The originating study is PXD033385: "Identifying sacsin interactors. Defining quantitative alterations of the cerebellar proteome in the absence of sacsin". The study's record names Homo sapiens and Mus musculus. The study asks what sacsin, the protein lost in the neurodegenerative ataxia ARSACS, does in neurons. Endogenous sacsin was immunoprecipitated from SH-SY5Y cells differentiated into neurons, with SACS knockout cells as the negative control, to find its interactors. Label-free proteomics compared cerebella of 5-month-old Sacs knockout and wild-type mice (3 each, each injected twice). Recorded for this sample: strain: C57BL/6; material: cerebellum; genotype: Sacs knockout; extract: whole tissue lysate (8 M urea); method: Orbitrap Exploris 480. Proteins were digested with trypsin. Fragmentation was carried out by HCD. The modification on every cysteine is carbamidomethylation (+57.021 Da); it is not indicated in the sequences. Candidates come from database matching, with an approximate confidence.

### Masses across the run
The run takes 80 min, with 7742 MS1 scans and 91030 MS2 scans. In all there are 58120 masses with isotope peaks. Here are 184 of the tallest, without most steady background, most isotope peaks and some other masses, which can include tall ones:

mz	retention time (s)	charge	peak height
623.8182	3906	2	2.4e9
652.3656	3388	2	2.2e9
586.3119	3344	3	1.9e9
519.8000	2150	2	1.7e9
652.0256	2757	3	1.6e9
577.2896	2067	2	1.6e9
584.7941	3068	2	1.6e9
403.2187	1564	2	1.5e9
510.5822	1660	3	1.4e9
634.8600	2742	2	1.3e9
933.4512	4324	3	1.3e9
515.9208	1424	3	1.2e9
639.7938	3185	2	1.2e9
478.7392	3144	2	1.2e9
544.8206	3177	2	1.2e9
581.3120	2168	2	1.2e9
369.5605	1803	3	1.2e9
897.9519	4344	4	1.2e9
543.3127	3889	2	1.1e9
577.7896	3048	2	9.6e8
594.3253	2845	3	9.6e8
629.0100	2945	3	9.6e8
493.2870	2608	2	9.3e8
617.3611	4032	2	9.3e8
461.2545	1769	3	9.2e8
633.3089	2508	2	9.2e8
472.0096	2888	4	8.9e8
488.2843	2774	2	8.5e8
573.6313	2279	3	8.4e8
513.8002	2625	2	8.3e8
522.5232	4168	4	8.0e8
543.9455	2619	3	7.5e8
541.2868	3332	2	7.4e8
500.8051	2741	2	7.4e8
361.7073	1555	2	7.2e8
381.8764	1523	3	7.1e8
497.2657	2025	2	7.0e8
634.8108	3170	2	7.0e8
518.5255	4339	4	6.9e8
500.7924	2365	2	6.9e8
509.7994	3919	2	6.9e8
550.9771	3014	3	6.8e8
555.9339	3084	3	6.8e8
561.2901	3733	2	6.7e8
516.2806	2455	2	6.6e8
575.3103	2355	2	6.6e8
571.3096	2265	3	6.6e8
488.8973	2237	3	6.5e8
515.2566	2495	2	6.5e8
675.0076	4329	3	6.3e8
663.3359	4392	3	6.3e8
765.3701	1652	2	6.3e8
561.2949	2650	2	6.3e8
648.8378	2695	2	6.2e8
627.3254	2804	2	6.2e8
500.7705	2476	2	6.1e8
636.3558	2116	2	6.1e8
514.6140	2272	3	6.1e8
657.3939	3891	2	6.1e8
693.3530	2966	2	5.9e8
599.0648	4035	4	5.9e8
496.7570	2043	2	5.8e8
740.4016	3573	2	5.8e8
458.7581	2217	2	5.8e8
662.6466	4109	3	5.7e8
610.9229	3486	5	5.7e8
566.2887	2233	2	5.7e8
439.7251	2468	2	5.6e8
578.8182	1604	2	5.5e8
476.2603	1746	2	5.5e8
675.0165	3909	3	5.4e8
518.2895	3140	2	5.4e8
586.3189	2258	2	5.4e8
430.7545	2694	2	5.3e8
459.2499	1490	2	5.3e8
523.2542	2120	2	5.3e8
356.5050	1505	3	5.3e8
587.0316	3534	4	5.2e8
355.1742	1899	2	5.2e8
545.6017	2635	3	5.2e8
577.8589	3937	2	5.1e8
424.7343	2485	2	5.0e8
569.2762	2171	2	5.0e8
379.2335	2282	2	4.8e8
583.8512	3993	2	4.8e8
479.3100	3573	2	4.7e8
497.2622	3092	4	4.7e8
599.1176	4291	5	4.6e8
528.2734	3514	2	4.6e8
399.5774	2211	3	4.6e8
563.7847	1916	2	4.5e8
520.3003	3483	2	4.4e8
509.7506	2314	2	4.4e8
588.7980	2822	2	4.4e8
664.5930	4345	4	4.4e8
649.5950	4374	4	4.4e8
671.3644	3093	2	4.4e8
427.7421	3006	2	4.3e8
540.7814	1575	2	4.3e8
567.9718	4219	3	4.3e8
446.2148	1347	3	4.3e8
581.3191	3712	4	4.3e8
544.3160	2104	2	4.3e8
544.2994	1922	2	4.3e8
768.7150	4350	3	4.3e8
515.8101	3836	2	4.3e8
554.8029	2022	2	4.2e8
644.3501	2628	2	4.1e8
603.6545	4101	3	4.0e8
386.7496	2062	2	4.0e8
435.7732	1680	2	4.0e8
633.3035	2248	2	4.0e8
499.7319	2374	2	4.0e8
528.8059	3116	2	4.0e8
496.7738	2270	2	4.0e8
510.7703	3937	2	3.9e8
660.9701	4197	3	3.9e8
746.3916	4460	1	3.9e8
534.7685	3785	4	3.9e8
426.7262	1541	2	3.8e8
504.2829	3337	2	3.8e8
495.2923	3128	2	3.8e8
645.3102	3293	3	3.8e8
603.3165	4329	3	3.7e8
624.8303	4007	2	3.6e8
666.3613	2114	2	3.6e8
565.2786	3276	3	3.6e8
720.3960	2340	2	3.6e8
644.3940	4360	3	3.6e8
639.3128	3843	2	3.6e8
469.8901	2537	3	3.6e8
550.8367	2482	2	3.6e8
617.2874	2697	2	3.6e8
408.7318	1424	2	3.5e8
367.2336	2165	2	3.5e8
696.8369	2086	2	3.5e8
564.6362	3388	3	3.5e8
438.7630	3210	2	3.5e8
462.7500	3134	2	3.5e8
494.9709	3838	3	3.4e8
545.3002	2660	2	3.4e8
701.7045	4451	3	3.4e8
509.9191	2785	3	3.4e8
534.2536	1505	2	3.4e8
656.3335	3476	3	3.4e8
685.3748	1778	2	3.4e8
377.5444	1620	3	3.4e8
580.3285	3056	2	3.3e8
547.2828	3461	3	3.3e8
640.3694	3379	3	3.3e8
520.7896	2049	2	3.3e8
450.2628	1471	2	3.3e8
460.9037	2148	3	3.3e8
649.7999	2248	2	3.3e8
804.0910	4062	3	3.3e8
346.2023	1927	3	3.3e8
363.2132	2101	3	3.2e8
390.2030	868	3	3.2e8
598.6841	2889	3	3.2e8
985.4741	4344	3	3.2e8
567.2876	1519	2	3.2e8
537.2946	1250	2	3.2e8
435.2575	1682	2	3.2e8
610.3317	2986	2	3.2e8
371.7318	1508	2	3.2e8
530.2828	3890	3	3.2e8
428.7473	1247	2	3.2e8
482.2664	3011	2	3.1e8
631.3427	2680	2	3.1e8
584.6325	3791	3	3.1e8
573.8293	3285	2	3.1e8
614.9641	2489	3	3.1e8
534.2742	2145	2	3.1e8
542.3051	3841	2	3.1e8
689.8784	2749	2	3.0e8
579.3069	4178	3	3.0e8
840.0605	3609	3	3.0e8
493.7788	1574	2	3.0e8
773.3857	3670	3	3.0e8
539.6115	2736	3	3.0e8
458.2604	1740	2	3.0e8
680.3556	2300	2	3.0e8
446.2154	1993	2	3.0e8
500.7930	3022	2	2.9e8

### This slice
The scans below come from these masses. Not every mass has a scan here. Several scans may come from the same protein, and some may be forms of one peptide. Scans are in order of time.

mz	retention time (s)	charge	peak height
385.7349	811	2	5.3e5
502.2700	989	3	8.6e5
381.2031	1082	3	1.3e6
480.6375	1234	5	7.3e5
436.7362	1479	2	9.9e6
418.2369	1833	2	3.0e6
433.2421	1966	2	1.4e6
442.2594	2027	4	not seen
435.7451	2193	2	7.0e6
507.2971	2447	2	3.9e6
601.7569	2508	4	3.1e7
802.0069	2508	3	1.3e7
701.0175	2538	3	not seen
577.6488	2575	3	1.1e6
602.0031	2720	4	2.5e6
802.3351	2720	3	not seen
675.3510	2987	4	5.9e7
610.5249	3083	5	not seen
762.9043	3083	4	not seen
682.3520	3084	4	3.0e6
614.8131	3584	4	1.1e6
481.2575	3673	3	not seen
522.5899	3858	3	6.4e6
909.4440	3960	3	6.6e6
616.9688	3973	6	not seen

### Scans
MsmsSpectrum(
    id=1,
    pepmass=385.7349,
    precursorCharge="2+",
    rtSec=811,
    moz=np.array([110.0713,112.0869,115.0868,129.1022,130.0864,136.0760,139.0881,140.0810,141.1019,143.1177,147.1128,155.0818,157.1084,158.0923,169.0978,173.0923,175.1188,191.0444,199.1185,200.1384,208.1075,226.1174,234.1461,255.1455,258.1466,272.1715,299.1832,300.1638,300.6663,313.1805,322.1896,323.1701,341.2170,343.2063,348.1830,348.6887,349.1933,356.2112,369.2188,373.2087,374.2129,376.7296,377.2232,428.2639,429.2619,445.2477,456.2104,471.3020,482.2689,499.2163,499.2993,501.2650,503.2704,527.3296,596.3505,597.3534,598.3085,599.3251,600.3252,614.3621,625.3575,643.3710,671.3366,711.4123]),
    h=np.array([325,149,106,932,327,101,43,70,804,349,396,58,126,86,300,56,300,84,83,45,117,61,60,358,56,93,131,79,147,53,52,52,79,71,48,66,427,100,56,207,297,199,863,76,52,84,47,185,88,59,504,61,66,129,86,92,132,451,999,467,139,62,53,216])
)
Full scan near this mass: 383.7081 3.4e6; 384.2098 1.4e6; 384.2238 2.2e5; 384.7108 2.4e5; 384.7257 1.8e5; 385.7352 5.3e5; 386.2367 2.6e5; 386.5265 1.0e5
Interpretation: RSALAPR, probability 95%
Protein: Neurofilament medium polypeptide (Nefm, P08553)
Fragment assignments: imm(R-NH3) = 112.0869 | y1-H2O = 157.1084 | y1-NH3 = 158.0923 | y1 = 175.1188 | y2-NH3 = 255.1455 | y2 = 272.1715 | y3 = 343.2063 | parent-H2O++ = 376.7296 | parent-NH3++ = 377.2232 | b4 = 428.2639 | a5 = 471.3020 | b5-NH3 = 482.2689 | b5 = 499.2993 | y5 = 527.3296 | b6 = 596.3505 | y6 = 614.3621

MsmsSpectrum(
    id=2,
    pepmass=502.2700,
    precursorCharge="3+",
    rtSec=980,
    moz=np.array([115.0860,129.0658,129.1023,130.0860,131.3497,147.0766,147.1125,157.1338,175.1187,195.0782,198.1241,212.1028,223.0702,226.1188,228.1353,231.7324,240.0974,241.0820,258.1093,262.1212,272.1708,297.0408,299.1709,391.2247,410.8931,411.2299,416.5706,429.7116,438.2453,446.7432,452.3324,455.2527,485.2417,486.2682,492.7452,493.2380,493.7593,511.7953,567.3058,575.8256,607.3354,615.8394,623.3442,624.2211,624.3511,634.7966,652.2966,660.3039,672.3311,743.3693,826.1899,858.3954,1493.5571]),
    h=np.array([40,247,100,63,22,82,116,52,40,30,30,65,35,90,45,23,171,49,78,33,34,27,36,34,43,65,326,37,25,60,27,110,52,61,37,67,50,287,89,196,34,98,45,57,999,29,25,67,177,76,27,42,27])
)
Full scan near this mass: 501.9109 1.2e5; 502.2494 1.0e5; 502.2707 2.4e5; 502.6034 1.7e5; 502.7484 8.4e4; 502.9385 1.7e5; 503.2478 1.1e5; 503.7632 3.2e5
Interpretation: EQPQLQQQPRPR, probability 99%
Protein: Hydroxysteroid dehydrogenase-like protein 2 (Hsdl2, Q2TPA8)
Fragment assignments: y1 = 175.1187 | internal QP-CO = 198.1241 | internal QP = 226.1188 | b2-H2O = 240.0974 | b2-NH3 = 241.0820 | b2 = 258.1093 | y2 = 272.1708 | y6++ = 391.2247 | y10+++ = 416.5706 | y7-NH3++ = 446.7432 | y7++ = 455.2527 | y8++ = 511.7953 | y9-NH3++ = 567.3058 | y9++ = 575.8256 | y10-NH3++ = 615.8394 | y10++ = 624.3511

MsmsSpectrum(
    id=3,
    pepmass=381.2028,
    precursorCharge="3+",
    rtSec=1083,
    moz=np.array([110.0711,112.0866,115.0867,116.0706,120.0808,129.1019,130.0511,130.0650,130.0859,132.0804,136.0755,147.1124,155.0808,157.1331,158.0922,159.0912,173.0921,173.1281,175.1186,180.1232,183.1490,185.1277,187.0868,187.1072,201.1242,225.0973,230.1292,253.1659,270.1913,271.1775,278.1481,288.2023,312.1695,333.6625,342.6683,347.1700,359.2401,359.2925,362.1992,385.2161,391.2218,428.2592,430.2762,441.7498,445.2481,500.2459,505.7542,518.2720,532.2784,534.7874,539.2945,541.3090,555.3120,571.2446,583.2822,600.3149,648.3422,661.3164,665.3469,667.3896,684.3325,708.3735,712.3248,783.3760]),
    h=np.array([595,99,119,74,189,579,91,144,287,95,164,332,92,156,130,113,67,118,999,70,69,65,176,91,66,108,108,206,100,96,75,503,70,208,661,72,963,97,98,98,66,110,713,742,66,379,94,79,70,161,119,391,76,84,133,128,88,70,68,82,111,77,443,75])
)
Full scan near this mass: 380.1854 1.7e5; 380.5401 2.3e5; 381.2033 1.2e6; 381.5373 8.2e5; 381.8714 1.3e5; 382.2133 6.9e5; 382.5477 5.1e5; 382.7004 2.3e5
Interpretation: LRDDTE[Dehydrated]AAIR, probability 60% / LRDDT[Dehydrated]EAAIR, probability 30%
Localization is not certain.
Protein: Neurofilament medium polypeptide (Nefm, P08553)
Fragment assignments under the best match: imm(R-NH3) = 112.0866 | internal AI-CO = 157.1331 | y1-NH3 = 158.0922 | y1 = 175.1186 | y3++ = 180.1232 | internal AI = 185.1277 | b2-NH3 = 253.1659 | b2 = 270.1913 | y2-NH3 = 271.1775 | y2 = 288.2023 | y3 = 359.2401 | b3 = 385.2161 | y4 = 430.2762 | b4 = 500.2459 | y9-H2O++ = 505.7542 | y5 = 541.3090 | b5-H2O = 583.2822 | a6 = 684.3325 | b6 = 712.3248

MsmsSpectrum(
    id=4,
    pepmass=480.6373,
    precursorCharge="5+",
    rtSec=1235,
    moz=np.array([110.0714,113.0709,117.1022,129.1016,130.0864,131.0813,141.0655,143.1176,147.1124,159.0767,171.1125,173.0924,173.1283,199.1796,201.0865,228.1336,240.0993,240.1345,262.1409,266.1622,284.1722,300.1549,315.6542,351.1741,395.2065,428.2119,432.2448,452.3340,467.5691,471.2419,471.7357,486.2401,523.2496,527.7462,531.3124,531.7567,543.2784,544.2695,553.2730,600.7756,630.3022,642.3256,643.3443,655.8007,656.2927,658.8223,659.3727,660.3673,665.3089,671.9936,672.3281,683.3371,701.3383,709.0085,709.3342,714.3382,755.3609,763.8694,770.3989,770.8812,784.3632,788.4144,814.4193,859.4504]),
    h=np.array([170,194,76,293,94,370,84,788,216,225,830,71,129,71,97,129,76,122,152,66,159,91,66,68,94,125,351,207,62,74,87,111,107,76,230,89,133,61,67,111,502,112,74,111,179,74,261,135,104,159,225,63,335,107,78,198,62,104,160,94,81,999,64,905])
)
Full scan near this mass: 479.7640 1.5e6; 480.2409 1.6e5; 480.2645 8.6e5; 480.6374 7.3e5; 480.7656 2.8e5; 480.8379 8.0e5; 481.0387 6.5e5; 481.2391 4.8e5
Interpretation: GTVQTEEKPREDSQLASMQHK, probability 99%
Protein: Microtubule-associated protein 4 (Map4, P27546)
Fragment assignments: imm(H) = 110.0714 | y1-H2O = 129.1016 | y1-NH3 = 130.0864 | a2 = 131.0813 | b2-H2O = 141.0655 | y1 = 147.1124 | b2 = 159.0767 | b3-H2O = 240.1345 | y2-H2O = 266.1622 | y2 = 284.1722 | y5++ = 315.6542 | y6++ = 351.1741 | y3-NH3 = 395.2065 | b8-H2O++ = 428.2119 | y8++ = 471.7357 | y4 = 543.2784 | y5 = 630.3022 | y17+++ = 671.9936 | y17+++ isotope = 672.3281 | y6-H2O = 683.3371 | y6 = 701.3383 | y13-NH3++ = 755.3609 | y13++ = 763.8694 | b14-H2O++ = 784.3632 | y7 = 814.4193
Likely interfering peptide: VAEQVGIDK, charge 2, m/z 479.76; its peaks: b2 = 171.1125 | y2 = 262.1409 | b3 = 300.1549 | y4 = 432.2448 | y5 = 531.3124 | y6 = 659.3727 | y7 = 788.4144 | y8 = 859.4504

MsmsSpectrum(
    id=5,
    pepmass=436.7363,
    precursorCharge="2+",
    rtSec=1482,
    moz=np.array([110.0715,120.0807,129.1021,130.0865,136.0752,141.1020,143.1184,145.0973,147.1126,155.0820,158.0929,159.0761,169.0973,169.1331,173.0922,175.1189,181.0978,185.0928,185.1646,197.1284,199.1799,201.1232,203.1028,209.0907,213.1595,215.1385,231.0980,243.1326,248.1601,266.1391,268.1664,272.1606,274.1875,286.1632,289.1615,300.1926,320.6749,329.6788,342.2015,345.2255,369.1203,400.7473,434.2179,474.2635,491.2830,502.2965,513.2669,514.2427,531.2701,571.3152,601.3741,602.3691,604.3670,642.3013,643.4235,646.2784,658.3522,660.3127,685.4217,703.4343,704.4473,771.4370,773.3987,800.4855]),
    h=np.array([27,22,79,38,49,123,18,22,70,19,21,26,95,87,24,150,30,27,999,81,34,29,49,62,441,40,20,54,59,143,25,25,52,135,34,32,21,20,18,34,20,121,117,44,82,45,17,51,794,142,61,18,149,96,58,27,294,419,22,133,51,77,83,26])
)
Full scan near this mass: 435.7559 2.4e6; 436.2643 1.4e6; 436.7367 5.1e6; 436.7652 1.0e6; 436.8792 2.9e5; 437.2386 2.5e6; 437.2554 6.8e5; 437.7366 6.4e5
Interpretation: LVEPMAGR, probability 95%
Protein: ATP-binding cassette sub-family C member 11 (ABCC11, Q96J66, Homo sapiens)
Fragment assignments: y1-NH3 = 158.0929 | y1 = 175.1189 | a2 = 185.1646 | b2 = 213.1595 | y5++ = 266.1391 | b3 = 342.2015 | y4 = 434.2179 | y5-NH3 = 514.2427 | y5 = 531.2701 | y6-H2O = 642.3013 | y6 = 660.3127

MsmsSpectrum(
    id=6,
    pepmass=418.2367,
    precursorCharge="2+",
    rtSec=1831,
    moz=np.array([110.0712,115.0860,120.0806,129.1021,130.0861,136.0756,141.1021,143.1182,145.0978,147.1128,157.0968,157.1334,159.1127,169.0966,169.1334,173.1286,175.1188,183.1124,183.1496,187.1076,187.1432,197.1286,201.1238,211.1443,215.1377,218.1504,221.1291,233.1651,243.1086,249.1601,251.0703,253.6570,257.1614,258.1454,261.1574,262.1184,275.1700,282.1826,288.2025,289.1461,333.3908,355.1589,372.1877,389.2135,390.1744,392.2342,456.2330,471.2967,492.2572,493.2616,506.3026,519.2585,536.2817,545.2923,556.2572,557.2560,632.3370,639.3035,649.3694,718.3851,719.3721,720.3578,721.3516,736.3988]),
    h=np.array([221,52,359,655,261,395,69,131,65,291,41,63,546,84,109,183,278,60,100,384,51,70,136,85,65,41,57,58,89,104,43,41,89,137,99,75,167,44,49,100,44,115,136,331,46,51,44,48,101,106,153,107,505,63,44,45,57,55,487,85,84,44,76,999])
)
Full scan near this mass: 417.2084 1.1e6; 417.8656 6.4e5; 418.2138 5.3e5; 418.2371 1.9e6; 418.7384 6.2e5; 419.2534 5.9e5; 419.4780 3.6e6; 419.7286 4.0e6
Interpretation: VSLFNQK, probability 99%
Protein: Transmembrane protein 266 (Tmem266, Q8BZB3)
Fragment assignments: imm(F) = 120.0806 | y1-H2O = 129.1021 | y1-NH3 = 130.0861 | y1 = 147.1128 | a2 = 159.1127 | b2-H2O = 169.0966 | internal SL-CO = 173.1286 | internal SL-H2O = 183.1124 | b2 = 187.1076 | internal SL = 201.1238 | internal LF-CO = 233.1651 | internal NQ = 243.1086 | y2-H2O = 257.1614 | y2-NH3 = 258.1454 | internal LF = 261.1574 | internal FN = 262.1184 | y2 = 275.1700 | b3-H2O = 282.1826 | y3-NH3 = 372.1877 | y3 = 389.2135 | internal FNQ = 390.1744 | y4-NH3 = 519.2585 | y4 = 536.2817 | y5-NH3 = 632.3370 | y5 = 649.3694 | y6-H2O = 718.3851 | y6-NH3 = 719.3721 | y6 = 736.3988

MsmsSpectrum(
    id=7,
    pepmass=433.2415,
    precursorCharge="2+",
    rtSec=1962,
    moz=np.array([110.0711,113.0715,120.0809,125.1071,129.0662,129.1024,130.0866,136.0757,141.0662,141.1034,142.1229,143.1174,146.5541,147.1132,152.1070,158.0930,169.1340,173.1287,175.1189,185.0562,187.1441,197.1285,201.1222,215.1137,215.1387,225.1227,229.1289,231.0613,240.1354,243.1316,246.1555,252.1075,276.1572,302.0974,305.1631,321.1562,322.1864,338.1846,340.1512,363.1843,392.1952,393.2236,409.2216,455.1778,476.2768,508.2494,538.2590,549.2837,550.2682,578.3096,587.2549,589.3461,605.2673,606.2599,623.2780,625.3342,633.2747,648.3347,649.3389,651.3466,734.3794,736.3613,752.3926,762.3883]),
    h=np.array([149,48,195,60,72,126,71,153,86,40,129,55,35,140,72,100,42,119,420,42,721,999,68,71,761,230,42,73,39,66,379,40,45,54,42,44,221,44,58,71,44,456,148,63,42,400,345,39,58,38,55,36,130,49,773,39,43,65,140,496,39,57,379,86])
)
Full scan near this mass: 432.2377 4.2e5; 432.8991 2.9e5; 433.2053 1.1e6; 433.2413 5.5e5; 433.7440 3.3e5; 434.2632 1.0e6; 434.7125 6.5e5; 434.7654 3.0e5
Interpretation: LTIEAYR, probability 98%
Protein: Dystonin (Dst, Q91ZU6)
Fragment assignments: imm(Y) = 136.0757 | y1-NH3 = 158.0930 | y1 = 175.1189 | a2 = 187.1441 | b2-H2O = 197.1285 | b2 = 215.1387 | y2-NH3 = 321.1562 | y2 = 338.1846 | y3-NH3 = 392.1952 | y3 = 409.2216 | y4 = 538.2590 | y5 = 651.3466 | y6-H2O = 734.3794 | y6 = 752.3926
Likely interfering peptide: ELDDAFR, charge 2, m/z 433.21; its peaks: b2 = 243.1316 | y2 = 322.1864 | y3 = 393.2236 | y4 = 508.2494 | y5 = 623.2780 | y6 = 736.3613

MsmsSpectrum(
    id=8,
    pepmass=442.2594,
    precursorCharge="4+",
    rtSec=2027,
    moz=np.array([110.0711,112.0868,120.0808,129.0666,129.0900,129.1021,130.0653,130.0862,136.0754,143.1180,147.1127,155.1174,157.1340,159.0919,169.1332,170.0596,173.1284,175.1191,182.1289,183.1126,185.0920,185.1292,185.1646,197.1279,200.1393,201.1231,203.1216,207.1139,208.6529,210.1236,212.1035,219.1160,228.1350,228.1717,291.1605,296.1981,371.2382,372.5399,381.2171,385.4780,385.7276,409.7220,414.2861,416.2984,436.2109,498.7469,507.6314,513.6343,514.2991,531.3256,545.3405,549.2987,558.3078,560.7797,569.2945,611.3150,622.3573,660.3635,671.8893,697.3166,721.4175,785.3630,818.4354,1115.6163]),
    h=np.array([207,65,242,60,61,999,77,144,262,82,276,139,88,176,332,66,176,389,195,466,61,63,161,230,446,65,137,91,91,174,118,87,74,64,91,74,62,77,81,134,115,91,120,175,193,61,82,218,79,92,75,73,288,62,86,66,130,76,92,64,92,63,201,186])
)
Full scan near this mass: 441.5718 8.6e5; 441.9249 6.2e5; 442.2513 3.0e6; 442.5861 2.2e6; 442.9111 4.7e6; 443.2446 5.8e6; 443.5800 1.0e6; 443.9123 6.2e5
Interpretation: QVPVVKPSLGTEDLRK, probability 99%
Protein: Dystonin (Dst, Q91ZU6)
Fragment assignments: imm(R-NH3) = 112.0868 | y1-H2O = 129.1021 | y1-NH3 = 130.0862 | y1 = 147.1127 | a2 = 200.1393 | y3++ = 208.6529 | b2-H2O = 210.1236 | b2 = 228.1350 | internal VPV = 296.1981 | y10+++ = 372.5399 | y6++ = 381.2171 | y14++++ = 385.4780 | y14++++ isotope = 385.7276 | y7++ = 409.7220 | y3 = 416.2984 | y14+++ = 513.6343 | y4-NH3 = 514.2991 | y4 = 531.3256 | y10-H2O++ = 549.2987 | y10++ = 558.3078 | y11++ = 622.3573 | y5 = 660.3635 | y12++ = 671.8893 | y13++ = 721.4175 | y7 = 818.4354 | y10 = 1115.6163

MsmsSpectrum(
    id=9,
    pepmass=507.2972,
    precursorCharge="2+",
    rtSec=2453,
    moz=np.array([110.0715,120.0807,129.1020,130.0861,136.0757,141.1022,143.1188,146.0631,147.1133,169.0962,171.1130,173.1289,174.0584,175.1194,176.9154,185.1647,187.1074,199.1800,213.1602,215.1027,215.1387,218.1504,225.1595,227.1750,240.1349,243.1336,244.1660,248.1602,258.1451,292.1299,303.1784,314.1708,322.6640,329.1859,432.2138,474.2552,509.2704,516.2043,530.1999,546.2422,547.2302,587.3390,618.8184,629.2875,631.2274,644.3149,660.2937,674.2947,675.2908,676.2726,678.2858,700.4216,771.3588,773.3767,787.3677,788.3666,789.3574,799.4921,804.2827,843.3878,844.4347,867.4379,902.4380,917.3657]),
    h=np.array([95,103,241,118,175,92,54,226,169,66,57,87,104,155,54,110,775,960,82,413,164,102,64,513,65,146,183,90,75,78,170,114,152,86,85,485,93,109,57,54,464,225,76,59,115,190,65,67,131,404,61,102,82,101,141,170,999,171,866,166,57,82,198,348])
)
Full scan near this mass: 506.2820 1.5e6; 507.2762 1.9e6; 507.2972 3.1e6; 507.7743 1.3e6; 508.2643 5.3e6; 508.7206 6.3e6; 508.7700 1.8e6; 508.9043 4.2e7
Interpretation: DVVILPETK, probability 99%
Protein: Microtubule-associated protein 4 (Map4, P27546)
Fragment assignments: y1-H2O = 129.1020 | y1-NH3 = 130.0861 | y1 = 147.1133 | a2 = 187.1074 | b2 = 215.1027 | y2 = 248.1602 | b3 = 314.1708 | y4 = 474.2552 | y5 = 587.3390 | y6 = 700.4216 | y7 = 799.4921

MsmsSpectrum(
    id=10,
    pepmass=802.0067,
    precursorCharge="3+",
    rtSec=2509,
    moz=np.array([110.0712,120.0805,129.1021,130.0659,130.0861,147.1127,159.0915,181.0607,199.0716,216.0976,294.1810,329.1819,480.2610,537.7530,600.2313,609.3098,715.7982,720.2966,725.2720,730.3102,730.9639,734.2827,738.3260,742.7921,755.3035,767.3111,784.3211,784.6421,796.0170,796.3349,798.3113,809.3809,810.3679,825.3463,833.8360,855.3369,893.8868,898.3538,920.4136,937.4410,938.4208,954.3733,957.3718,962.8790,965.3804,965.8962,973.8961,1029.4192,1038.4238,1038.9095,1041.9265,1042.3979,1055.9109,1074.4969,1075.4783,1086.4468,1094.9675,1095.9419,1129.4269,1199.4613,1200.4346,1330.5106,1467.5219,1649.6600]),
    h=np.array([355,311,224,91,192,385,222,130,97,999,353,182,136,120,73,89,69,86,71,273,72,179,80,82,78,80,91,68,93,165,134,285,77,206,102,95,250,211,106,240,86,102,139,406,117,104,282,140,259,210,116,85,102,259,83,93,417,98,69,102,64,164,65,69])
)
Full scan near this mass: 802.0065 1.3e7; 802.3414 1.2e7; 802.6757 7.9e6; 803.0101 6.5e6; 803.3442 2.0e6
Interpretation: SQLECHSDQNMHQAEEWFK, probability 99%
Protein: Neurofilament medium polypeptide (Nefm, P08553)
Fragment assignments: imm(H) = 110.0712 | imm(F) = 120.0805 | y1-H2O = 129.1021 | y1-NH3 = 130.0861 | y1 = 147.1127 | imm(W) = 159.0915 | b2-NH3 = 199.0716 | b2 = 216.0976 | y2 = 294.1810 | b3 = 329.1819 | y3 = 480.2610 | y8++ = 537.7530 | b10++ = 600.2313 | y4 = 609.3098 | y11-NH3++ = 715.7982 | b12-H2O++ = 725.2720 | y17+++ = 730.3102 | b12++ = 734.2827 | b6 = 755.3035 | parent-NH3+++ = 796.3349 | b13++ = 798.3113 | y6 = 809.3809 | y13++ = 825.3463 | b14++ = 833.8360 | y14++ = 893.8868 | b15++ = 898.3538 | y7-NH3 = 920.4136 | y7 = 937.4410 | b16-NH3++ = 954.3733 | b8 = 957.3718 | b16++ = 962.8790 | y15-NH3++ = 965.3804 | y15++ = 973.8961 | y16-H2O++ = 1029.4192 | y16++ = 1038.4238 | b17++ = 1055.9109 | y8 = 1074.4969 | y17-NH3++ = 1086.4468 | y17++ = 1094.9675 | b10 = 1199.4613 | b11 = 1330.5106 | b14-NH3 = 1649.6600

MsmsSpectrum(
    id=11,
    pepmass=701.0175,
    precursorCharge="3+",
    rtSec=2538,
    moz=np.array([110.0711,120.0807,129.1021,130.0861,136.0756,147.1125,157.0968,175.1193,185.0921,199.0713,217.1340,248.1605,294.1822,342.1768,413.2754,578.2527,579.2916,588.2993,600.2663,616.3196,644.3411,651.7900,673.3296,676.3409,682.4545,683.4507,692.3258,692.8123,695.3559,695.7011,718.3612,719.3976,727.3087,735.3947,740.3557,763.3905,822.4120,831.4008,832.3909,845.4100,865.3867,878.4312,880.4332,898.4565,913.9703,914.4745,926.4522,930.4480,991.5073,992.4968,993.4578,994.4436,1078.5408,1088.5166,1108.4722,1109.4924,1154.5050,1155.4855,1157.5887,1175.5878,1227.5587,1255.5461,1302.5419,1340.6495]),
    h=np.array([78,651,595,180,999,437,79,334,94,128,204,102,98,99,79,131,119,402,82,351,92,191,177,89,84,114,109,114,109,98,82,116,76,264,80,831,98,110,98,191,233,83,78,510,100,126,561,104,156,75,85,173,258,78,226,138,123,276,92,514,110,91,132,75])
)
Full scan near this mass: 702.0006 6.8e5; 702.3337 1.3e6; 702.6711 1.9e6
Interpretation: RFPASGFYPSGSQTQIETK, probability 90%
Protein: Dystonin (Dst, Q91ZU6)
Fragment assignments: imm(F) = 120.0807 | y1-H2O = 129.1021 | y1-NH3 = 130.0861 | imm(Y) = 136.0756 | y1 = 147.1125 | internal PS-CO = 157.0968 | internal PS = 185.0921 | y2 = 248.1605 | y11-H2O++ = 579.2916 | y11++ = 588.2993 | b6 = 616.3196 | y6 = 719.3976 | a7 = 735.3947 | b7 = 763.3905 | a8 = 898.4565 | b8 = 926.4522 | y9 = 991.5073 | y10 = 1078.5408 | y11-H2O = 1157.5887 | y11 = 1175.5878

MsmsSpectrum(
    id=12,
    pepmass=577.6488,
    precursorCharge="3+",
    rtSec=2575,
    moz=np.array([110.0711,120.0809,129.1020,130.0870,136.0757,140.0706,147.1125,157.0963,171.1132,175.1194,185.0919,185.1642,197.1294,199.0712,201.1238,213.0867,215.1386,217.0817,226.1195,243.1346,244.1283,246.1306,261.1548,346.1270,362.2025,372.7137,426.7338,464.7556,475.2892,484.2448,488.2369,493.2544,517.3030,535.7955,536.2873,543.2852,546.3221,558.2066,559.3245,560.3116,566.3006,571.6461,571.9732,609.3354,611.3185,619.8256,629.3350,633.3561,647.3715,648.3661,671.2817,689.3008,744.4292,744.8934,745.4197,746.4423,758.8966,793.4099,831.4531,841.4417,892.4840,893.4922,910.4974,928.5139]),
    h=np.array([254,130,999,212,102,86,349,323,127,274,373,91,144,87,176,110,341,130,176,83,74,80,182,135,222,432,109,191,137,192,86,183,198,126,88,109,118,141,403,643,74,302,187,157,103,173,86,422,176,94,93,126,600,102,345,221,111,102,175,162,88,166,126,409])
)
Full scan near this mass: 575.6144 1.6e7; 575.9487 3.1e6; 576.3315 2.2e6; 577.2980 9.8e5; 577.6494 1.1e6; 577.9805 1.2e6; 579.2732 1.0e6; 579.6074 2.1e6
Interpretation: ELDRLKDDLGTITNK, probability 99%
Protein: Dystonin (Dst, Q91ZU6)
Fragment assignments: y1-H2O = 129.1020 | y1-NH3 = 130.0870 | y1 = 147.1125 | a2 = 215.1386 | b2 = 243.1346 | y2-NH3 = 244.1283 | y2 = 261.1548 | y3 = 362.2025 | b7-H2O++ = 426.7338 | y4 = 475.2892 | b8-H2O++ = 484.2448 | b8++ = 493.2544 | parent-H2O+++ = 571.6461 | parent-NH3+++ = 571.9732 | y11++ = 609.3354 | b11-H2O++ = 619.8256 | y6 = 633.3561 | y13++ = 744.8934 | y7 = 746.4423

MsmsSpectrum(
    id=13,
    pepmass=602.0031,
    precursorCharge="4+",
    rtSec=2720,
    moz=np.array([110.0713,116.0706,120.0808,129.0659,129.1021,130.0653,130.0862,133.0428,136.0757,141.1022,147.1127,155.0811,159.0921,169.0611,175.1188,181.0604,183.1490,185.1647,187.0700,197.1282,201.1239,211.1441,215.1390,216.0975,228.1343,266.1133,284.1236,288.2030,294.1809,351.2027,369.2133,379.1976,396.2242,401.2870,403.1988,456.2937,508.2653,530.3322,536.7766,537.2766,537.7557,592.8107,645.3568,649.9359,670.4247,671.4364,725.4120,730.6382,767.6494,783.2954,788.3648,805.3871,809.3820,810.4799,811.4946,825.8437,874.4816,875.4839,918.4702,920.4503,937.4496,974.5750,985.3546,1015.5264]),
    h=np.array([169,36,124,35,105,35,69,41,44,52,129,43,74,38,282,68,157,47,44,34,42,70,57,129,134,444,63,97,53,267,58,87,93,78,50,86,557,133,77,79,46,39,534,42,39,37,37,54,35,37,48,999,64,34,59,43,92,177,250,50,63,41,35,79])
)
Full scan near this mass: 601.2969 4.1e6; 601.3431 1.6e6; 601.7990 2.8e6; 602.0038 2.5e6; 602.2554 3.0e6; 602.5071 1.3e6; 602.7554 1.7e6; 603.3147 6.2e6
Compared with scan 10, the neutral mass is about 0.99 Da heavier. Recurring here: that scan's b2, y1, y2, y6, y7 and y8++. Moved by the same mass, divided by the ion's charge: scan 10's y13++ to 825.8437, y17+++ to 730.6382.
Interpretation: SQLECHSDQN[Deamidated]MHQAEEWFK, probability 60% / SQLECHSDQ[Deamidated]NMHQAEEWFK, probability 25% / another sequence or form, probability 15%
Localization is not certain.
Protein: Neurofilament medium polypeptide (Nefm, P08553)
Fragment assignments under the best match: imm(H) = 110.0713 | imm(F) = 120.0808 | y1-H2O = 129.1021 | y1-NH3 = 130.0862 | imm(C(cam)) = 133.0428 | y1 = 147.1127 | imm(W) = 159.0921 | b2 = 216.0975 | y2 = 294.1809 | y8++ = 537.7557 | y15+++ = 649.9359 | y17+++ = 730.6382 | y6 = 809.3820 | y13++ = 825.8437 | y7 = 937.4496

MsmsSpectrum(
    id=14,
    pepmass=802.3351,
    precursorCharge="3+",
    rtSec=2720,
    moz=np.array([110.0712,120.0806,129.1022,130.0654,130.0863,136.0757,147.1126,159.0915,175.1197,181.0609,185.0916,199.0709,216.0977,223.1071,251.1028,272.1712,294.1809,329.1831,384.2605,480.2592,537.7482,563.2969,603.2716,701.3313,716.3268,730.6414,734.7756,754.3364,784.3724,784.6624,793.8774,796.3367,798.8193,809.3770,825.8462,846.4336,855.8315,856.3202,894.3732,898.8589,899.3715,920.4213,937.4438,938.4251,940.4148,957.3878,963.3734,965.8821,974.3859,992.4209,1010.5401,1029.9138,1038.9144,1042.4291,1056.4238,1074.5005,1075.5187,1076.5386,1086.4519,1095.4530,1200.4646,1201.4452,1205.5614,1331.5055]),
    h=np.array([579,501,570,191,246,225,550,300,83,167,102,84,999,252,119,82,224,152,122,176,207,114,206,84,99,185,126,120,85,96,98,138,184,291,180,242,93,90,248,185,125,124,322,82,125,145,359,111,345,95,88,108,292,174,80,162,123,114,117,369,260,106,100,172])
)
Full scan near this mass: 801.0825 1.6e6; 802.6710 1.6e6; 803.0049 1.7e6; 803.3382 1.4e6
Compared with scan 10, the neutral mass is about 0.99 Da heavier. The peaks in common include scan 10's b8, y1, y2, y3, y6, y7, y8 and y8++. Moved by the same mass, divided by the ion's charge: that scan's b10 to 1200.4646, b11 to 1331.5055, b12++ to 734.7756, b13++ to 798.8193, b15++ to 898.8589.
Interpretation: SQLECHSDQN[Deamidated]MHQAEEWFK, probability 75% / SQLECHSDQ[Deamidated]NMHQAEEWFK, probability 20%
Localization is not certain.
Protein: Neurofilament medium polypeptide (Nefm, P08553)
Fragment assignments under the best match: imm(H) = 110.0712 | imm(F) = 120.0806 | y1-H2O = 129.1022 | y1-NH3 = 130.0863 | y1 = 147.1126 | imm(W) = 159.0915 | b2-NH3 = 199.0709 | b2 = 216.0977 | y2 = 294.1809 | b3 = 329.1831 | y3 = 480.2592 | y8++ = 537.7482 | y9++ = 603.2716 | y17+++ = 730.6414 | b12++ = 734.7756 | parent-H2O+++ = 796.3367 | b13++ = 798.8193 | y6 = 809.3770 | y13++ = 825.8462 | y14++ = 894.3732 | b15++ = 898.8589 | y7-NH3 = 920.4213 | y7 = 937.4438 | b8 = 957.3878 | b16++ = 963.3734 | y15-NH3++ = 965.8821 | y15++ = 974.3859 | y16-H2O++ = 1029.9138 | y16++ = 1038.9144 | b17++ = 1056.4238 | y8 = 1074.5005 | y17-H2O++ = 1086.4519 | y17++ = 1095.4530 | b10 = 1200.4646 | y9 = 1205.5614 | b11 = 1331.5055

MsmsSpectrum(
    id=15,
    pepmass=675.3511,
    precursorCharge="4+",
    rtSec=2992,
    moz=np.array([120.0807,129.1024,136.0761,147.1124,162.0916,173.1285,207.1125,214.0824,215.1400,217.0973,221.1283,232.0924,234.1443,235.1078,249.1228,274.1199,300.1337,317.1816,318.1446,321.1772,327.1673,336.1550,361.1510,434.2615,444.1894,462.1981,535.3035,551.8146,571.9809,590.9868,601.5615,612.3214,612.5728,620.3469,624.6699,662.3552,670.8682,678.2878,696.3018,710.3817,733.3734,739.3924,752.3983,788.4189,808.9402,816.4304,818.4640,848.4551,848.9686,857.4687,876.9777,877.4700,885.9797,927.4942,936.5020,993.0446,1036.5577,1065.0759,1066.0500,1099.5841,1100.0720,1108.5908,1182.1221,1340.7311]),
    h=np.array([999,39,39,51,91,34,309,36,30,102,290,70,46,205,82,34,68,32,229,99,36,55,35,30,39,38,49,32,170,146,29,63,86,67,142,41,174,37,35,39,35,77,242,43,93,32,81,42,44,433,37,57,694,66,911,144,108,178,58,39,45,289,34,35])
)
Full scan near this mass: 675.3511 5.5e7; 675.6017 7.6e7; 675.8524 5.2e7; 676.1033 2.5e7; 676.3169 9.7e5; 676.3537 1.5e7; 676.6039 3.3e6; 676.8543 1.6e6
Interpretation: FSTFSGSITGPLYTHRQPSVTISSK, probability 99%
Protein: Neurofilament medium polypeptide (Nefm, P08553)
Fragment assignments: imm(F) = 120.0807 | y1-H2O = 129.1024 | imm(Y) = 136.0761 | y1 = 147.1124 | a2 = 207.1125 | internal SGS-H2O = 214.0824 | internal IT = 215.1400 | b2-H2O = 217.0973 | internal TF-CO = 221.1283 | internal SGS = 232.0924 | y2 = 234.1443 | b2 = 235.1078 | internal TF = 249.1228 | b3-H2O = 318.1446 | y3 = 321.1772 | b3 = 336.1550 | y4 = 434.2615 | y5 = 535.3035 | y10++ = 551.8146 | y15+++ = 571.9809 | y16+++ = 590.9868 | y11++ = 620.3469 | y17+++ = 624.6699 | y12++ = 670.8682 | b7-H2O = 696.3018 | y20+++ = 710.3817 | y21+++ = 739.3924 | y13++ = 752.3983 | y22+++ = 788.4189 | y14++ = 808.9402 | y8 = 818.4640 | y15-H2O++ = 848.4551 | y15++ = 857.4687 | y16-H2O++ = 876.9777 | y16-NH3++ = 877.4700 | y16++ = 885.9797 | y17-H2O++ = 927.4942 | y17++ = 936.5020 | y18++ = 993.0446 | y19++ = 1036.5577 | y20++ = 1065.0759 | y21-H2O++ = 1099.5841 | y21-NH3++ = 1100.0720 | y21++ = 1108.5908 | y22++ = 1182.1221 | y12 = 1340.7311

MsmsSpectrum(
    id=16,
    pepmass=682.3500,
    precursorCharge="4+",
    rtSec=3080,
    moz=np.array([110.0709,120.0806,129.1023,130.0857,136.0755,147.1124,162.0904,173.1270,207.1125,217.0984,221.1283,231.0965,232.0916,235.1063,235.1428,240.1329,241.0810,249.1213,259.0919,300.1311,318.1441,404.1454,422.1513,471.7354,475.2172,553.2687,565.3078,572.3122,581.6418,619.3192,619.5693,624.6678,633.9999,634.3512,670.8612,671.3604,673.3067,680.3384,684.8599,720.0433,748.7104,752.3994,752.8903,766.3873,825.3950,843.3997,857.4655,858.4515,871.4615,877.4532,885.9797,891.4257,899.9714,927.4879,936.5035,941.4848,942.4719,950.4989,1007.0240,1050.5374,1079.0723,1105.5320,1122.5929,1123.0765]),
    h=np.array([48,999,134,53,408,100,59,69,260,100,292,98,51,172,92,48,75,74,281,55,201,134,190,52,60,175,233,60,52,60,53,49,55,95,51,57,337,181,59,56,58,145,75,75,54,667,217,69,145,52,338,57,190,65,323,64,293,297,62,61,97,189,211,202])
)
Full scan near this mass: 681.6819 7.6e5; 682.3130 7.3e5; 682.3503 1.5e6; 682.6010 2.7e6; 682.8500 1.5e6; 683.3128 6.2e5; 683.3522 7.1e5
Interpretation: FSTFSGSITGPLYTHRQPS[Formyl]VTISSK, probability 20% / FSTFSGSITGPLYTHRQPSVTIS[Formyl]SK, probability 20% / FSTFSGSITGPLYTHRQPSVTISS[Formyl]K, probability 20% / FSTFSGSITGPLYTHRQPSVT[Formyl]ISSK, probability 5% / another sequence or form, probability 35%
Localization is not certain.
Protein: Neurofilament medium polypeptide (Nefm, P08553), if the peptide is right
Fragment assignments under the best match: imm(H) = 110.0709 | imm(F) = 120.0806 | y1-H2O = 129.1023 | y1-NH3 = 130.0857 | imm(Y) = 136.0755 | y1 = 147.1124 | a2 = 207.1125 | b2-H2O = 217.0984 | internal SGS = 232.0916 | b2 = 235.1063 | b3-H2O = 318.1441 | y17+++ = 633.9999 | y11++ = 634.3512 | y12++ = 684.8599 | y13++ = 766.3873 | y15++ = 871.4615 | y16++ = 899.9714 | y17-H2O++ = 941.4848 | y17++ = 950.4989 | y18++ = 1007.0240 | y19++ = 1050.5374 | y20++ = 1079.0723 | y21++ = 1122.5929

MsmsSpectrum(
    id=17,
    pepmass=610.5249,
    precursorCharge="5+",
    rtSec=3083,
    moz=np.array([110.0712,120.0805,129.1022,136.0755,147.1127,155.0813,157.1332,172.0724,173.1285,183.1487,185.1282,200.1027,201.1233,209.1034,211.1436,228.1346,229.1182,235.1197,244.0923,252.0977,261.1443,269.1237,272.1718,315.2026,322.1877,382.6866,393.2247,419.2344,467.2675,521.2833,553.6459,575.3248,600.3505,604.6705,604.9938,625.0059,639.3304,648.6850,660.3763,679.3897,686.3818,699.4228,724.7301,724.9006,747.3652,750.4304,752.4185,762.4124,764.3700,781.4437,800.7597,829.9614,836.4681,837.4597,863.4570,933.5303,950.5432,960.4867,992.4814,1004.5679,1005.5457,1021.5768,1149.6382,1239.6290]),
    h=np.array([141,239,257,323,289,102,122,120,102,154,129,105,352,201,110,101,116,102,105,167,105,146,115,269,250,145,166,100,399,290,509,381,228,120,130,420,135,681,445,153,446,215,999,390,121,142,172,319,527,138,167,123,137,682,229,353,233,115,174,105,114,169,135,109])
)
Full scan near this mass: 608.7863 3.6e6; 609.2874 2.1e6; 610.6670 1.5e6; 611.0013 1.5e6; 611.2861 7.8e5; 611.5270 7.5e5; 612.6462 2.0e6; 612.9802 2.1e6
Interpretation: AHLAQQDLDLAAEREAALQAPHVLSQPR, probability 99%
Protein: Transmembrane protein 266 (Tmem266, Q8BZB3)
Fragment assignments: imm(H) = 110.0712 | internal LA-CO = 157.1332 | internal LS-CO = 173.1285 | internal LA = 185.1282 | internal AQ = 200.1027 | internal LS = 201.1233 | b2 = 209.1034 | internal DL = 229.1182 | internal PH = 235.1197 | internal QD = 244.0923 | b5++ = 261.1443 | y2 = 272.1718 | b3 = 322.1877 | b7++ = 382.6866 | b4 = 393.2247 | y8++ = 467.2675 | b5 = 521.2833 | y5 = 600.3505 | y17+++ = 625.0059 | y18+++ = 648.6850 | y19+++ = 686.3818 | y21+++ = 762.4124 | b7 = 764.3700 | y22+++ = 800.7597 | y7 = 836.4681 | y8 = 933.5303 | b9 = 992.4814 | y9 = 1004.5679

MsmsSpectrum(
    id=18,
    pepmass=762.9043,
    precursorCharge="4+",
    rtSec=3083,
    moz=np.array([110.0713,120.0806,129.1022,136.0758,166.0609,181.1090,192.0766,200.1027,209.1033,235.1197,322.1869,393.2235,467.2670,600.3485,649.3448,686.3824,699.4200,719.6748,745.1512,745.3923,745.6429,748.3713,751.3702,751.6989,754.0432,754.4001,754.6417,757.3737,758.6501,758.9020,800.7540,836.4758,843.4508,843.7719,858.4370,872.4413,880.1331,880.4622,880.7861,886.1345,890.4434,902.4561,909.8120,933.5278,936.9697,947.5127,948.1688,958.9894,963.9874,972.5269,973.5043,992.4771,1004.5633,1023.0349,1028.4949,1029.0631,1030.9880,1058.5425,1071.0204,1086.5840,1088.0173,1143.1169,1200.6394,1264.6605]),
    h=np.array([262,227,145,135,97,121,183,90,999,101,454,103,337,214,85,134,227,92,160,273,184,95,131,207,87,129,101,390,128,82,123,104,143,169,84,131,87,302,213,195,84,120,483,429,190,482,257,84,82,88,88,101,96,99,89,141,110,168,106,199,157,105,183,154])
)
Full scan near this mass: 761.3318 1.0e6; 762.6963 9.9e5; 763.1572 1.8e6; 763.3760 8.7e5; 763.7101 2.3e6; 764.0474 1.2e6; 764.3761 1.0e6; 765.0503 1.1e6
Same neutral mass as scan 17, in a different charge state and at about the same time. Shared peaks include scan 17's b9, y5, y7, y8, y8++, y9, y19+++ and y22+++.
Interpretation: AHLAQQDLDLAAEREAALQAPHVLSQPR, probability 99%
Protein: Transmembrane protein 266 (Tmem266, Q8BZB3)
Fragment assignments: imm(H) = 110.0713 | a2 = 181.1090 | internal AQ = 200.1027 | b2 = 209.1033 | internal PH = 235.1197 | b3 = 322.1869 | b4 = 393.2235 | y8++ = 467.2670 | y5 = 600.3485 | b6 = 649.3448 | y19+++ = 686.3824 | y6 = 699.4200 | y27++++ = 745.1512 | parent-NH3++++ = 758.6501 | parent-NH3++++ isotope = 758.9020 | y22+++ = 800.7540 | y7 = 836.4758 | y23+++ = 843.4508 | b16-NH3++ = 858.4370 | y24+++ = 886.1345 | b17++ = 902.4561 | y25+++ = 909.8120 | y8 = 933.5278 | y26+++ = 947.5127 | b18++ = 958.9894 | y18++ = 972.5269 | b9 = 992.4771 | y9 = 1004.5633 | b19++ = 1023.0349 | y19++ = 1029.0631 | b20++ = 1058.5425 | y20++ = 1086.5840 | y21++ = 1143.1169 | y22++ = 1200.6394 | y23++ = 1264.6605

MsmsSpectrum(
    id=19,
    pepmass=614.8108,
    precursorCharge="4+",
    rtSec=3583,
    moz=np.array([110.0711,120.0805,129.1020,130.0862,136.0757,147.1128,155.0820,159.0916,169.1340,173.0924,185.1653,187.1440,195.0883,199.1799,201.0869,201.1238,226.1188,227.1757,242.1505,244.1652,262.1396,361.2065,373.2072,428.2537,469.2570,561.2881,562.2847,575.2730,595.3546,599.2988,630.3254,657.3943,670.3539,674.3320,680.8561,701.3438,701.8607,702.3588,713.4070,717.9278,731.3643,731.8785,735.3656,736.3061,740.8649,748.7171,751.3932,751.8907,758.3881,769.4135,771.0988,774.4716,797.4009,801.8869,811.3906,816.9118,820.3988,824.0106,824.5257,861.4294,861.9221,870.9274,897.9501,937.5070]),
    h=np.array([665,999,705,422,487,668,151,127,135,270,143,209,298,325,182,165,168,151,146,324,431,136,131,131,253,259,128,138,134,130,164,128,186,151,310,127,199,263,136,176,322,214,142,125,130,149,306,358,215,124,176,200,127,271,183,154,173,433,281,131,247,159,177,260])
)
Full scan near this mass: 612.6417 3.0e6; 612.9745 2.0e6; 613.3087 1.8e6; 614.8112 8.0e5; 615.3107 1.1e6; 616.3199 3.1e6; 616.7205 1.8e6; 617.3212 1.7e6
Interpretation: GHQKLEEMVTRLDQEVAEVDK as its M+2 isotope, probability 80% / GHQ[Deamidated]KLEEMVTRLDQEVAEVDK as its M+1 isotope, probability 5% / another sequence or form, probability 15%
Deamidation and a 13C precursor both add about 1 Da.
Protein: Tumor susceptibility gene 101 protein (Tsg101, Q61187)
Fragment assignments under the best match: imm(H) = 110.0711 | y1-H2O = 129.1020 | y1-NH3 = 130.0862 | y1 = 147.1128 | b2 = 195.0883 | y2 = 262.1396 | y3 = 361.2065 | y5 = 561.2881 | y12++ = 701.8607 | y12++ isotope = 702.3588 | y13++ = 751.3932 | y13++ isotope = 751.8907 | y14++ = 816.9118 | b15++ = 897.9501

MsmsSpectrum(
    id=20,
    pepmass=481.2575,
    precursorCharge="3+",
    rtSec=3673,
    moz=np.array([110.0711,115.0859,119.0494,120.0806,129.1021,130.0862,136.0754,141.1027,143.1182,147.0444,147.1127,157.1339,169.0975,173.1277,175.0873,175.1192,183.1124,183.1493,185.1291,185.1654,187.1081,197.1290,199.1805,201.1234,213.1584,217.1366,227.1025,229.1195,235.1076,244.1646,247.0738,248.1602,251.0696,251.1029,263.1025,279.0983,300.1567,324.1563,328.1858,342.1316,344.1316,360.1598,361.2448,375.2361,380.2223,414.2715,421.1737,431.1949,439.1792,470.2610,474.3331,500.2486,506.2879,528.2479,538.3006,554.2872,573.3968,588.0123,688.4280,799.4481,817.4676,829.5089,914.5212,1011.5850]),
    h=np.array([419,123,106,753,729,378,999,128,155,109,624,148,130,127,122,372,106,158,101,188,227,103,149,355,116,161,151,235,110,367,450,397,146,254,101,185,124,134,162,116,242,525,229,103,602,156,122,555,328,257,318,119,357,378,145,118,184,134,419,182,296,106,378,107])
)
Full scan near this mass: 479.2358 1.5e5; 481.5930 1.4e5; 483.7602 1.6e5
Interpretation: MDLAPPEDVLLTK, probability 99%
Protein: Microtubule-associated protein 4 (Map4, P27546)
Fragment assignments: y1-H2O = 129.1021 | y1-NH3 = 130.0862 | y1 = 147.1127 | b2 = 247.0738 | y2 = 248.1602 | internal DLA = 300.1567 | internal PPE = 324.1563 | internal DVL = 328.1858 | internal PED = 342.1316 | b3 = 360.1598 | y3 = 361.2448 | b4 = 431.1949 | internal PPED = 439.1792 | y4 = 474.3331 | y9++ = 506.2879 | b5 = 528.2479 | y5 = 573.3968 | y6 = 688.4280 | y7-H2O = 799.4481 | y7 = 817.4676 | y8 = 914.5212 | y9 = 1011.5850

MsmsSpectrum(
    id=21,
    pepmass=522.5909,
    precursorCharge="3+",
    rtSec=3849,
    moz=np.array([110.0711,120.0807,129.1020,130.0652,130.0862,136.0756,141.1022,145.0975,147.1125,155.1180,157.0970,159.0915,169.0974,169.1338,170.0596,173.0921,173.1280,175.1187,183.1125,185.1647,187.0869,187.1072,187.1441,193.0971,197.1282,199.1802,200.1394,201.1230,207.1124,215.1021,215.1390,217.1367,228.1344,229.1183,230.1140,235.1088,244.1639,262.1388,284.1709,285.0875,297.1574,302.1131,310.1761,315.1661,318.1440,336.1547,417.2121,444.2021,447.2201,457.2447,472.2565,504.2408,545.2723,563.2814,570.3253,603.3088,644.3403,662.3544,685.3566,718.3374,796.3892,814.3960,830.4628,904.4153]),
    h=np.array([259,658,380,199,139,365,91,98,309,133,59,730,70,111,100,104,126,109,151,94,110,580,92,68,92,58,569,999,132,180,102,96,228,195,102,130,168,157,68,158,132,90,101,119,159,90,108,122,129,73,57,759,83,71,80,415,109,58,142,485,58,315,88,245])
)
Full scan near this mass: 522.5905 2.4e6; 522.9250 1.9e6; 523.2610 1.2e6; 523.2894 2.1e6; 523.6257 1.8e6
Interpretation: NISFTVWDVGGQDK, probability 99%
Protein: ADP-ribosylation factor 1 (Arf1, P84078) (or a close relative)
Fragment assignments: imm(F) = 120.0807 | y1-H2O = 129.1020 | y1-NH3 = 130.0862 | y1 = 147.1125 | internal VG = 157.0970 | imm(W) = 159.0915 | internal IS-CO = 173.1280 | internal IS-H2O = 183.1125 | y3-NH3++ = 187.0869 | internal DV-CO = 187.1072 | a2 = 200.1394 | internal IS = 201.1230 | internal SF-CO = 207.1124 | internal DV = 215.1021 | b2 = 228.1344 | internal SF = 235.1088 | y2 = 262.1388 | b3-H2O = 297.1574 | internal WD = 302.1131 | b3 = 315.1661 | internal SFT-H2O = 318.1440 | internal SFT = 336.1547 | y8-NH3++ = 444.2021 | y4 = 447.2201 | y5 = 504.2408 | b5-H2O = 545.2723 | b5 = 563.2814 | y6 = 603.3088 | b6-H2O = 644.3403 | b6 = 662.3544 | y7 = 718.3374 | y8 = 904.4153

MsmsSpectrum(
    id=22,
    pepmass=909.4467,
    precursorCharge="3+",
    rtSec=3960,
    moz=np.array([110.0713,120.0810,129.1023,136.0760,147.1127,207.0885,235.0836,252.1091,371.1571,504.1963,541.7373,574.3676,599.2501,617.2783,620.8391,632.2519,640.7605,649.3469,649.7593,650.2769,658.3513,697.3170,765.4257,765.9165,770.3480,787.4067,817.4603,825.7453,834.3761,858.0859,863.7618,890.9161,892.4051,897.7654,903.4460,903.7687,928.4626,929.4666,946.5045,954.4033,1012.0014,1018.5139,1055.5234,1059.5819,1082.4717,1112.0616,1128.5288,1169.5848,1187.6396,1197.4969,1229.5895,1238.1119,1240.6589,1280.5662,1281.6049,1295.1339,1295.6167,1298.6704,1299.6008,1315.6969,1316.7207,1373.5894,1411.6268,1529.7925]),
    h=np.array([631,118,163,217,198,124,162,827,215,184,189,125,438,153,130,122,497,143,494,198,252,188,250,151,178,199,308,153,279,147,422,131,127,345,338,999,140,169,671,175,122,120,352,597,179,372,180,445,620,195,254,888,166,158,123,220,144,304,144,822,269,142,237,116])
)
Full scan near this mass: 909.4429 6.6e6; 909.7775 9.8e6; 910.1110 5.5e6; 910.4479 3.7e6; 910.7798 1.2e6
Interpretation: HNHDLSSYQDTIQQLENELRGTK, probability 90%
Protein: Neurofilament medium polypeptide (Nefm, P08553)
Fragment assignments: imm(H) = 110.0713 | y1-H2O = 129.1023 | imm(Y) = 136.0760 | y1 = 147.1127 | b2-NH3 = 235.0836 | b2 = 252.1091 | b3-H2O = 371.1571 | b4 = 504.1963 | b9++ = 541.7373 | y5 = 574.3676 | b10++ = 599.2501 | b5 = 617.2783 | b11-H2O++ = 640.7605 | y11-H2O++ = 649.3469 | y11++ = 658.3513 | b12-H2O++ = 697.3170 | y13++ = 765.4257 | b13++ = 770.3480 | y7 = 817.4603 | y21+++ = 825.7453 | b14++ = 834.3761 | y22+++ = 863.7618 | b15++ = 890.9161 | parent-H2O+++ = 903.4460 | parent-NH3+++ = 903.7687 | y8-NH3 = 929.4666 | y8 = 946.5045 | b8 = 954.4033 | y17++ = 1012.0014 | y18++ = 1055.5234 | y9 = 1059.5819 | b9 = 1082.4717 | y19++ = 1112.0616 | y20++ = 1169.5848 | y10 = 1187.6396 | b10 = 1197.4969 | y21-NH3++ = 1229.5895 | y21++ = 1238.1119 | b22-H2O++ = 1281.6049 | y22++ = 1295.1339 | y11-NH3 = 1298.6704 | y11 = 1315.6969 | b12 = 1411.6268

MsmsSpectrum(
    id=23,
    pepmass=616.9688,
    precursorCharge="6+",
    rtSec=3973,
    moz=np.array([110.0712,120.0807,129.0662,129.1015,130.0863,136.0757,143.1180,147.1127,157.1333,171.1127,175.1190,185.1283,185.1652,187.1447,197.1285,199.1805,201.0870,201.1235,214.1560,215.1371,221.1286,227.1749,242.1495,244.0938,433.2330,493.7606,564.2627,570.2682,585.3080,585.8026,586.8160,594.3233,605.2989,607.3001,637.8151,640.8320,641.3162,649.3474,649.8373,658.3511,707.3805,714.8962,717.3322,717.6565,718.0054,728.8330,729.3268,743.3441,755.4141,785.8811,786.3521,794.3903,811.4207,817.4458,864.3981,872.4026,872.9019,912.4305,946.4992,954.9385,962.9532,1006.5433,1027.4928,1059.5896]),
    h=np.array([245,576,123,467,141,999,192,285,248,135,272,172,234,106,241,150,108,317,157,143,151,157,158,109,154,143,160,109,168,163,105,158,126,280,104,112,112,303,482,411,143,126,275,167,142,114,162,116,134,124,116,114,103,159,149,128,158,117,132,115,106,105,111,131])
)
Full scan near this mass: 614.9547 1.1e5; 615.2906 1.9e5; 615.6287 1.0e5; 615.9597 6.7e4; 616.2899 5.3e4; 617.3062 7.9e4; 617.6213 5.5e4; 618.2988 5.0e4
Relative to scan 22, this peptide measures about 970.45 Da heavier. Recurring here: that scan's y1, y7, y8, y9 and y11++.
Interpretation: QLSDIEERHNHDLSSYQDTIQQLENELRGTK, probability 90%
Protein: Neurofilament medium polypeptide (Nefm, P08553)
Fragment assignments: imm(H) = 110.0712 | y1-H2O = 129.1015 | y1-NH3 = 130.0863 | imm(Y) = 136.0757 | y1 = 147.1127 | internal LS = 201.1235 | a2 = 214.1560 | b2 = 242.1495 | internal QD = 244.0938 | y10-H2O++ = 585.3080 | y10-NH3++ = 585.8026 | y10++ = 594.3233 | y11-H2O++ = 649.3474 | y11-NH3++ = 649.8373 | y11++ = 658.3511 | y12++ = 714.8962 | b12-H2O++ = 728.8330 | b12-NH3++ = 729.3268 | b13-NH3++ = 785.8811 | b13++ = 794.3903 | y7 = 817.4458 | b15-H2O++ = 872.4026 | b15-NH3++ = 872.9019 | y8 = 946.4992 | b16++ = 962.9532 | y9 = 1059.5896

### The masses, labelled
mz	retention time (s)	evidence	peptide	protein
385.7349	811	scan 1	RSALAPR	Nefm
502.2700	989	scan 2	EQPQLQQQPRPR	Hsdl2
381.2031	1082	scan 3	LRDDTE[Dehydrated]AAIR (site uncertain)	Nefm
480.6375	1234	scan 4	GTVQTEEKPREDSQLASMQHK	Map4
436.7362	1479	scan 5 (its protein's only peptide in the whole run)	LVEPMAGR	ABCC11 (rests on one peptide)
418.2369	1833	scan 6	VSLFNQK	Tmem266
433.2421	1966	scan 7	LTIEAYR	Dst
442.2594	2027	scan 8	QVPVVKPSLGTEDLRK	Dst
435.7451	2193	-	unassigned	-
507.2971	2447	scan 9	DVVILPETK	Map4
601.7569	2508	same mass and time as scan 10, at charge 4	SQLECHSDQNMHQAEEWFK	Nefm
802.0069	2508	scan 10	SQLECHSDQNMHQAEEWFK	Nefm
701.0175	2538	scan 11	RFPASGFYPSGSQTQIETK	Dst
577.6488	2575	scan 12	ELDRLKDDLGTITNK	Dst
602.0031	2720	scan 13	SQLECHSDQN[Deamidated]MHQAEEWFK (site uncertain)	Nefm
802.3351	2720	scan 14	SQLECHSDQN[Deamidated]MHQAEEWFK (site uncertain)	Nefm
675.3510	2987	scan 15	FSTFSGSITGPLYTHRQPSVTISSK	Nefm
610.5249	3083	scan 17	AHLAQQDLDLAAEREAALQAPHVLSQPR	Tmem266
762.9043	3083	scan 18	AHLAQQDLDLAAEREAALQAPHVLSQPR	Tmem266
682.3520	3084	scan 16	FSTFSGSITGPLYTHRQPS[Formyl]VTISSK (only a guess)	Nefm, if the peptide is right
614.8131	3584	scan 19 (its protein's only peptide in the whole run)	GHQKLEEMVTRLDQEVAEVDK as its M+2 isotope (uncertain)	Tsg101 (rests on one peptide)
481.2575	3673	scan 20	MDLAPPEDVLLTK	Map4
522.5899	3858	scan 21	NISFTVWDVGGQDK	Arf1 (or a close relative)
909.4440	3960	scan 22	HNHDLSSYQDTIQQLENELRGTK	Nefm
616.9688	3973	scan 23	QLSDIEERHNHDLSSYQDTIQQLENELRGTK	Nefm

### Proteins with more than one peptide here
- Scans 1, 3, 10, 13, 14, 15, 22 and 23: 6 peptides of Neurofilament medium polypeptide (Nefm, P08553). These scans cover residues 54-60, 193-202, 273-291, 342-372 and 410-434 of its 848 residues. Scan 16 may belong here too.
- Scans 4, 9 and 20: 3 peptides of Microtubule-associated protein 4 (Map4, P27546). These scans cover residues 357-369, 487-495 and 567-587 of its 1125 residues.
- Scans 6, 17 and 18: 2 peptides of Transmembrane protein 266 (Tmem266, Q8BZB3). These scans cover residues 264-291 and 490-496 of its 538 residues.
- Scans 7, 8, 11 and 12: 4 peptides of Dystonin (Dst, Q91ZU6). These scans cover residues 774-780, 1114-1128, 4325-4340 and 6945-6963 of its 7393 residues.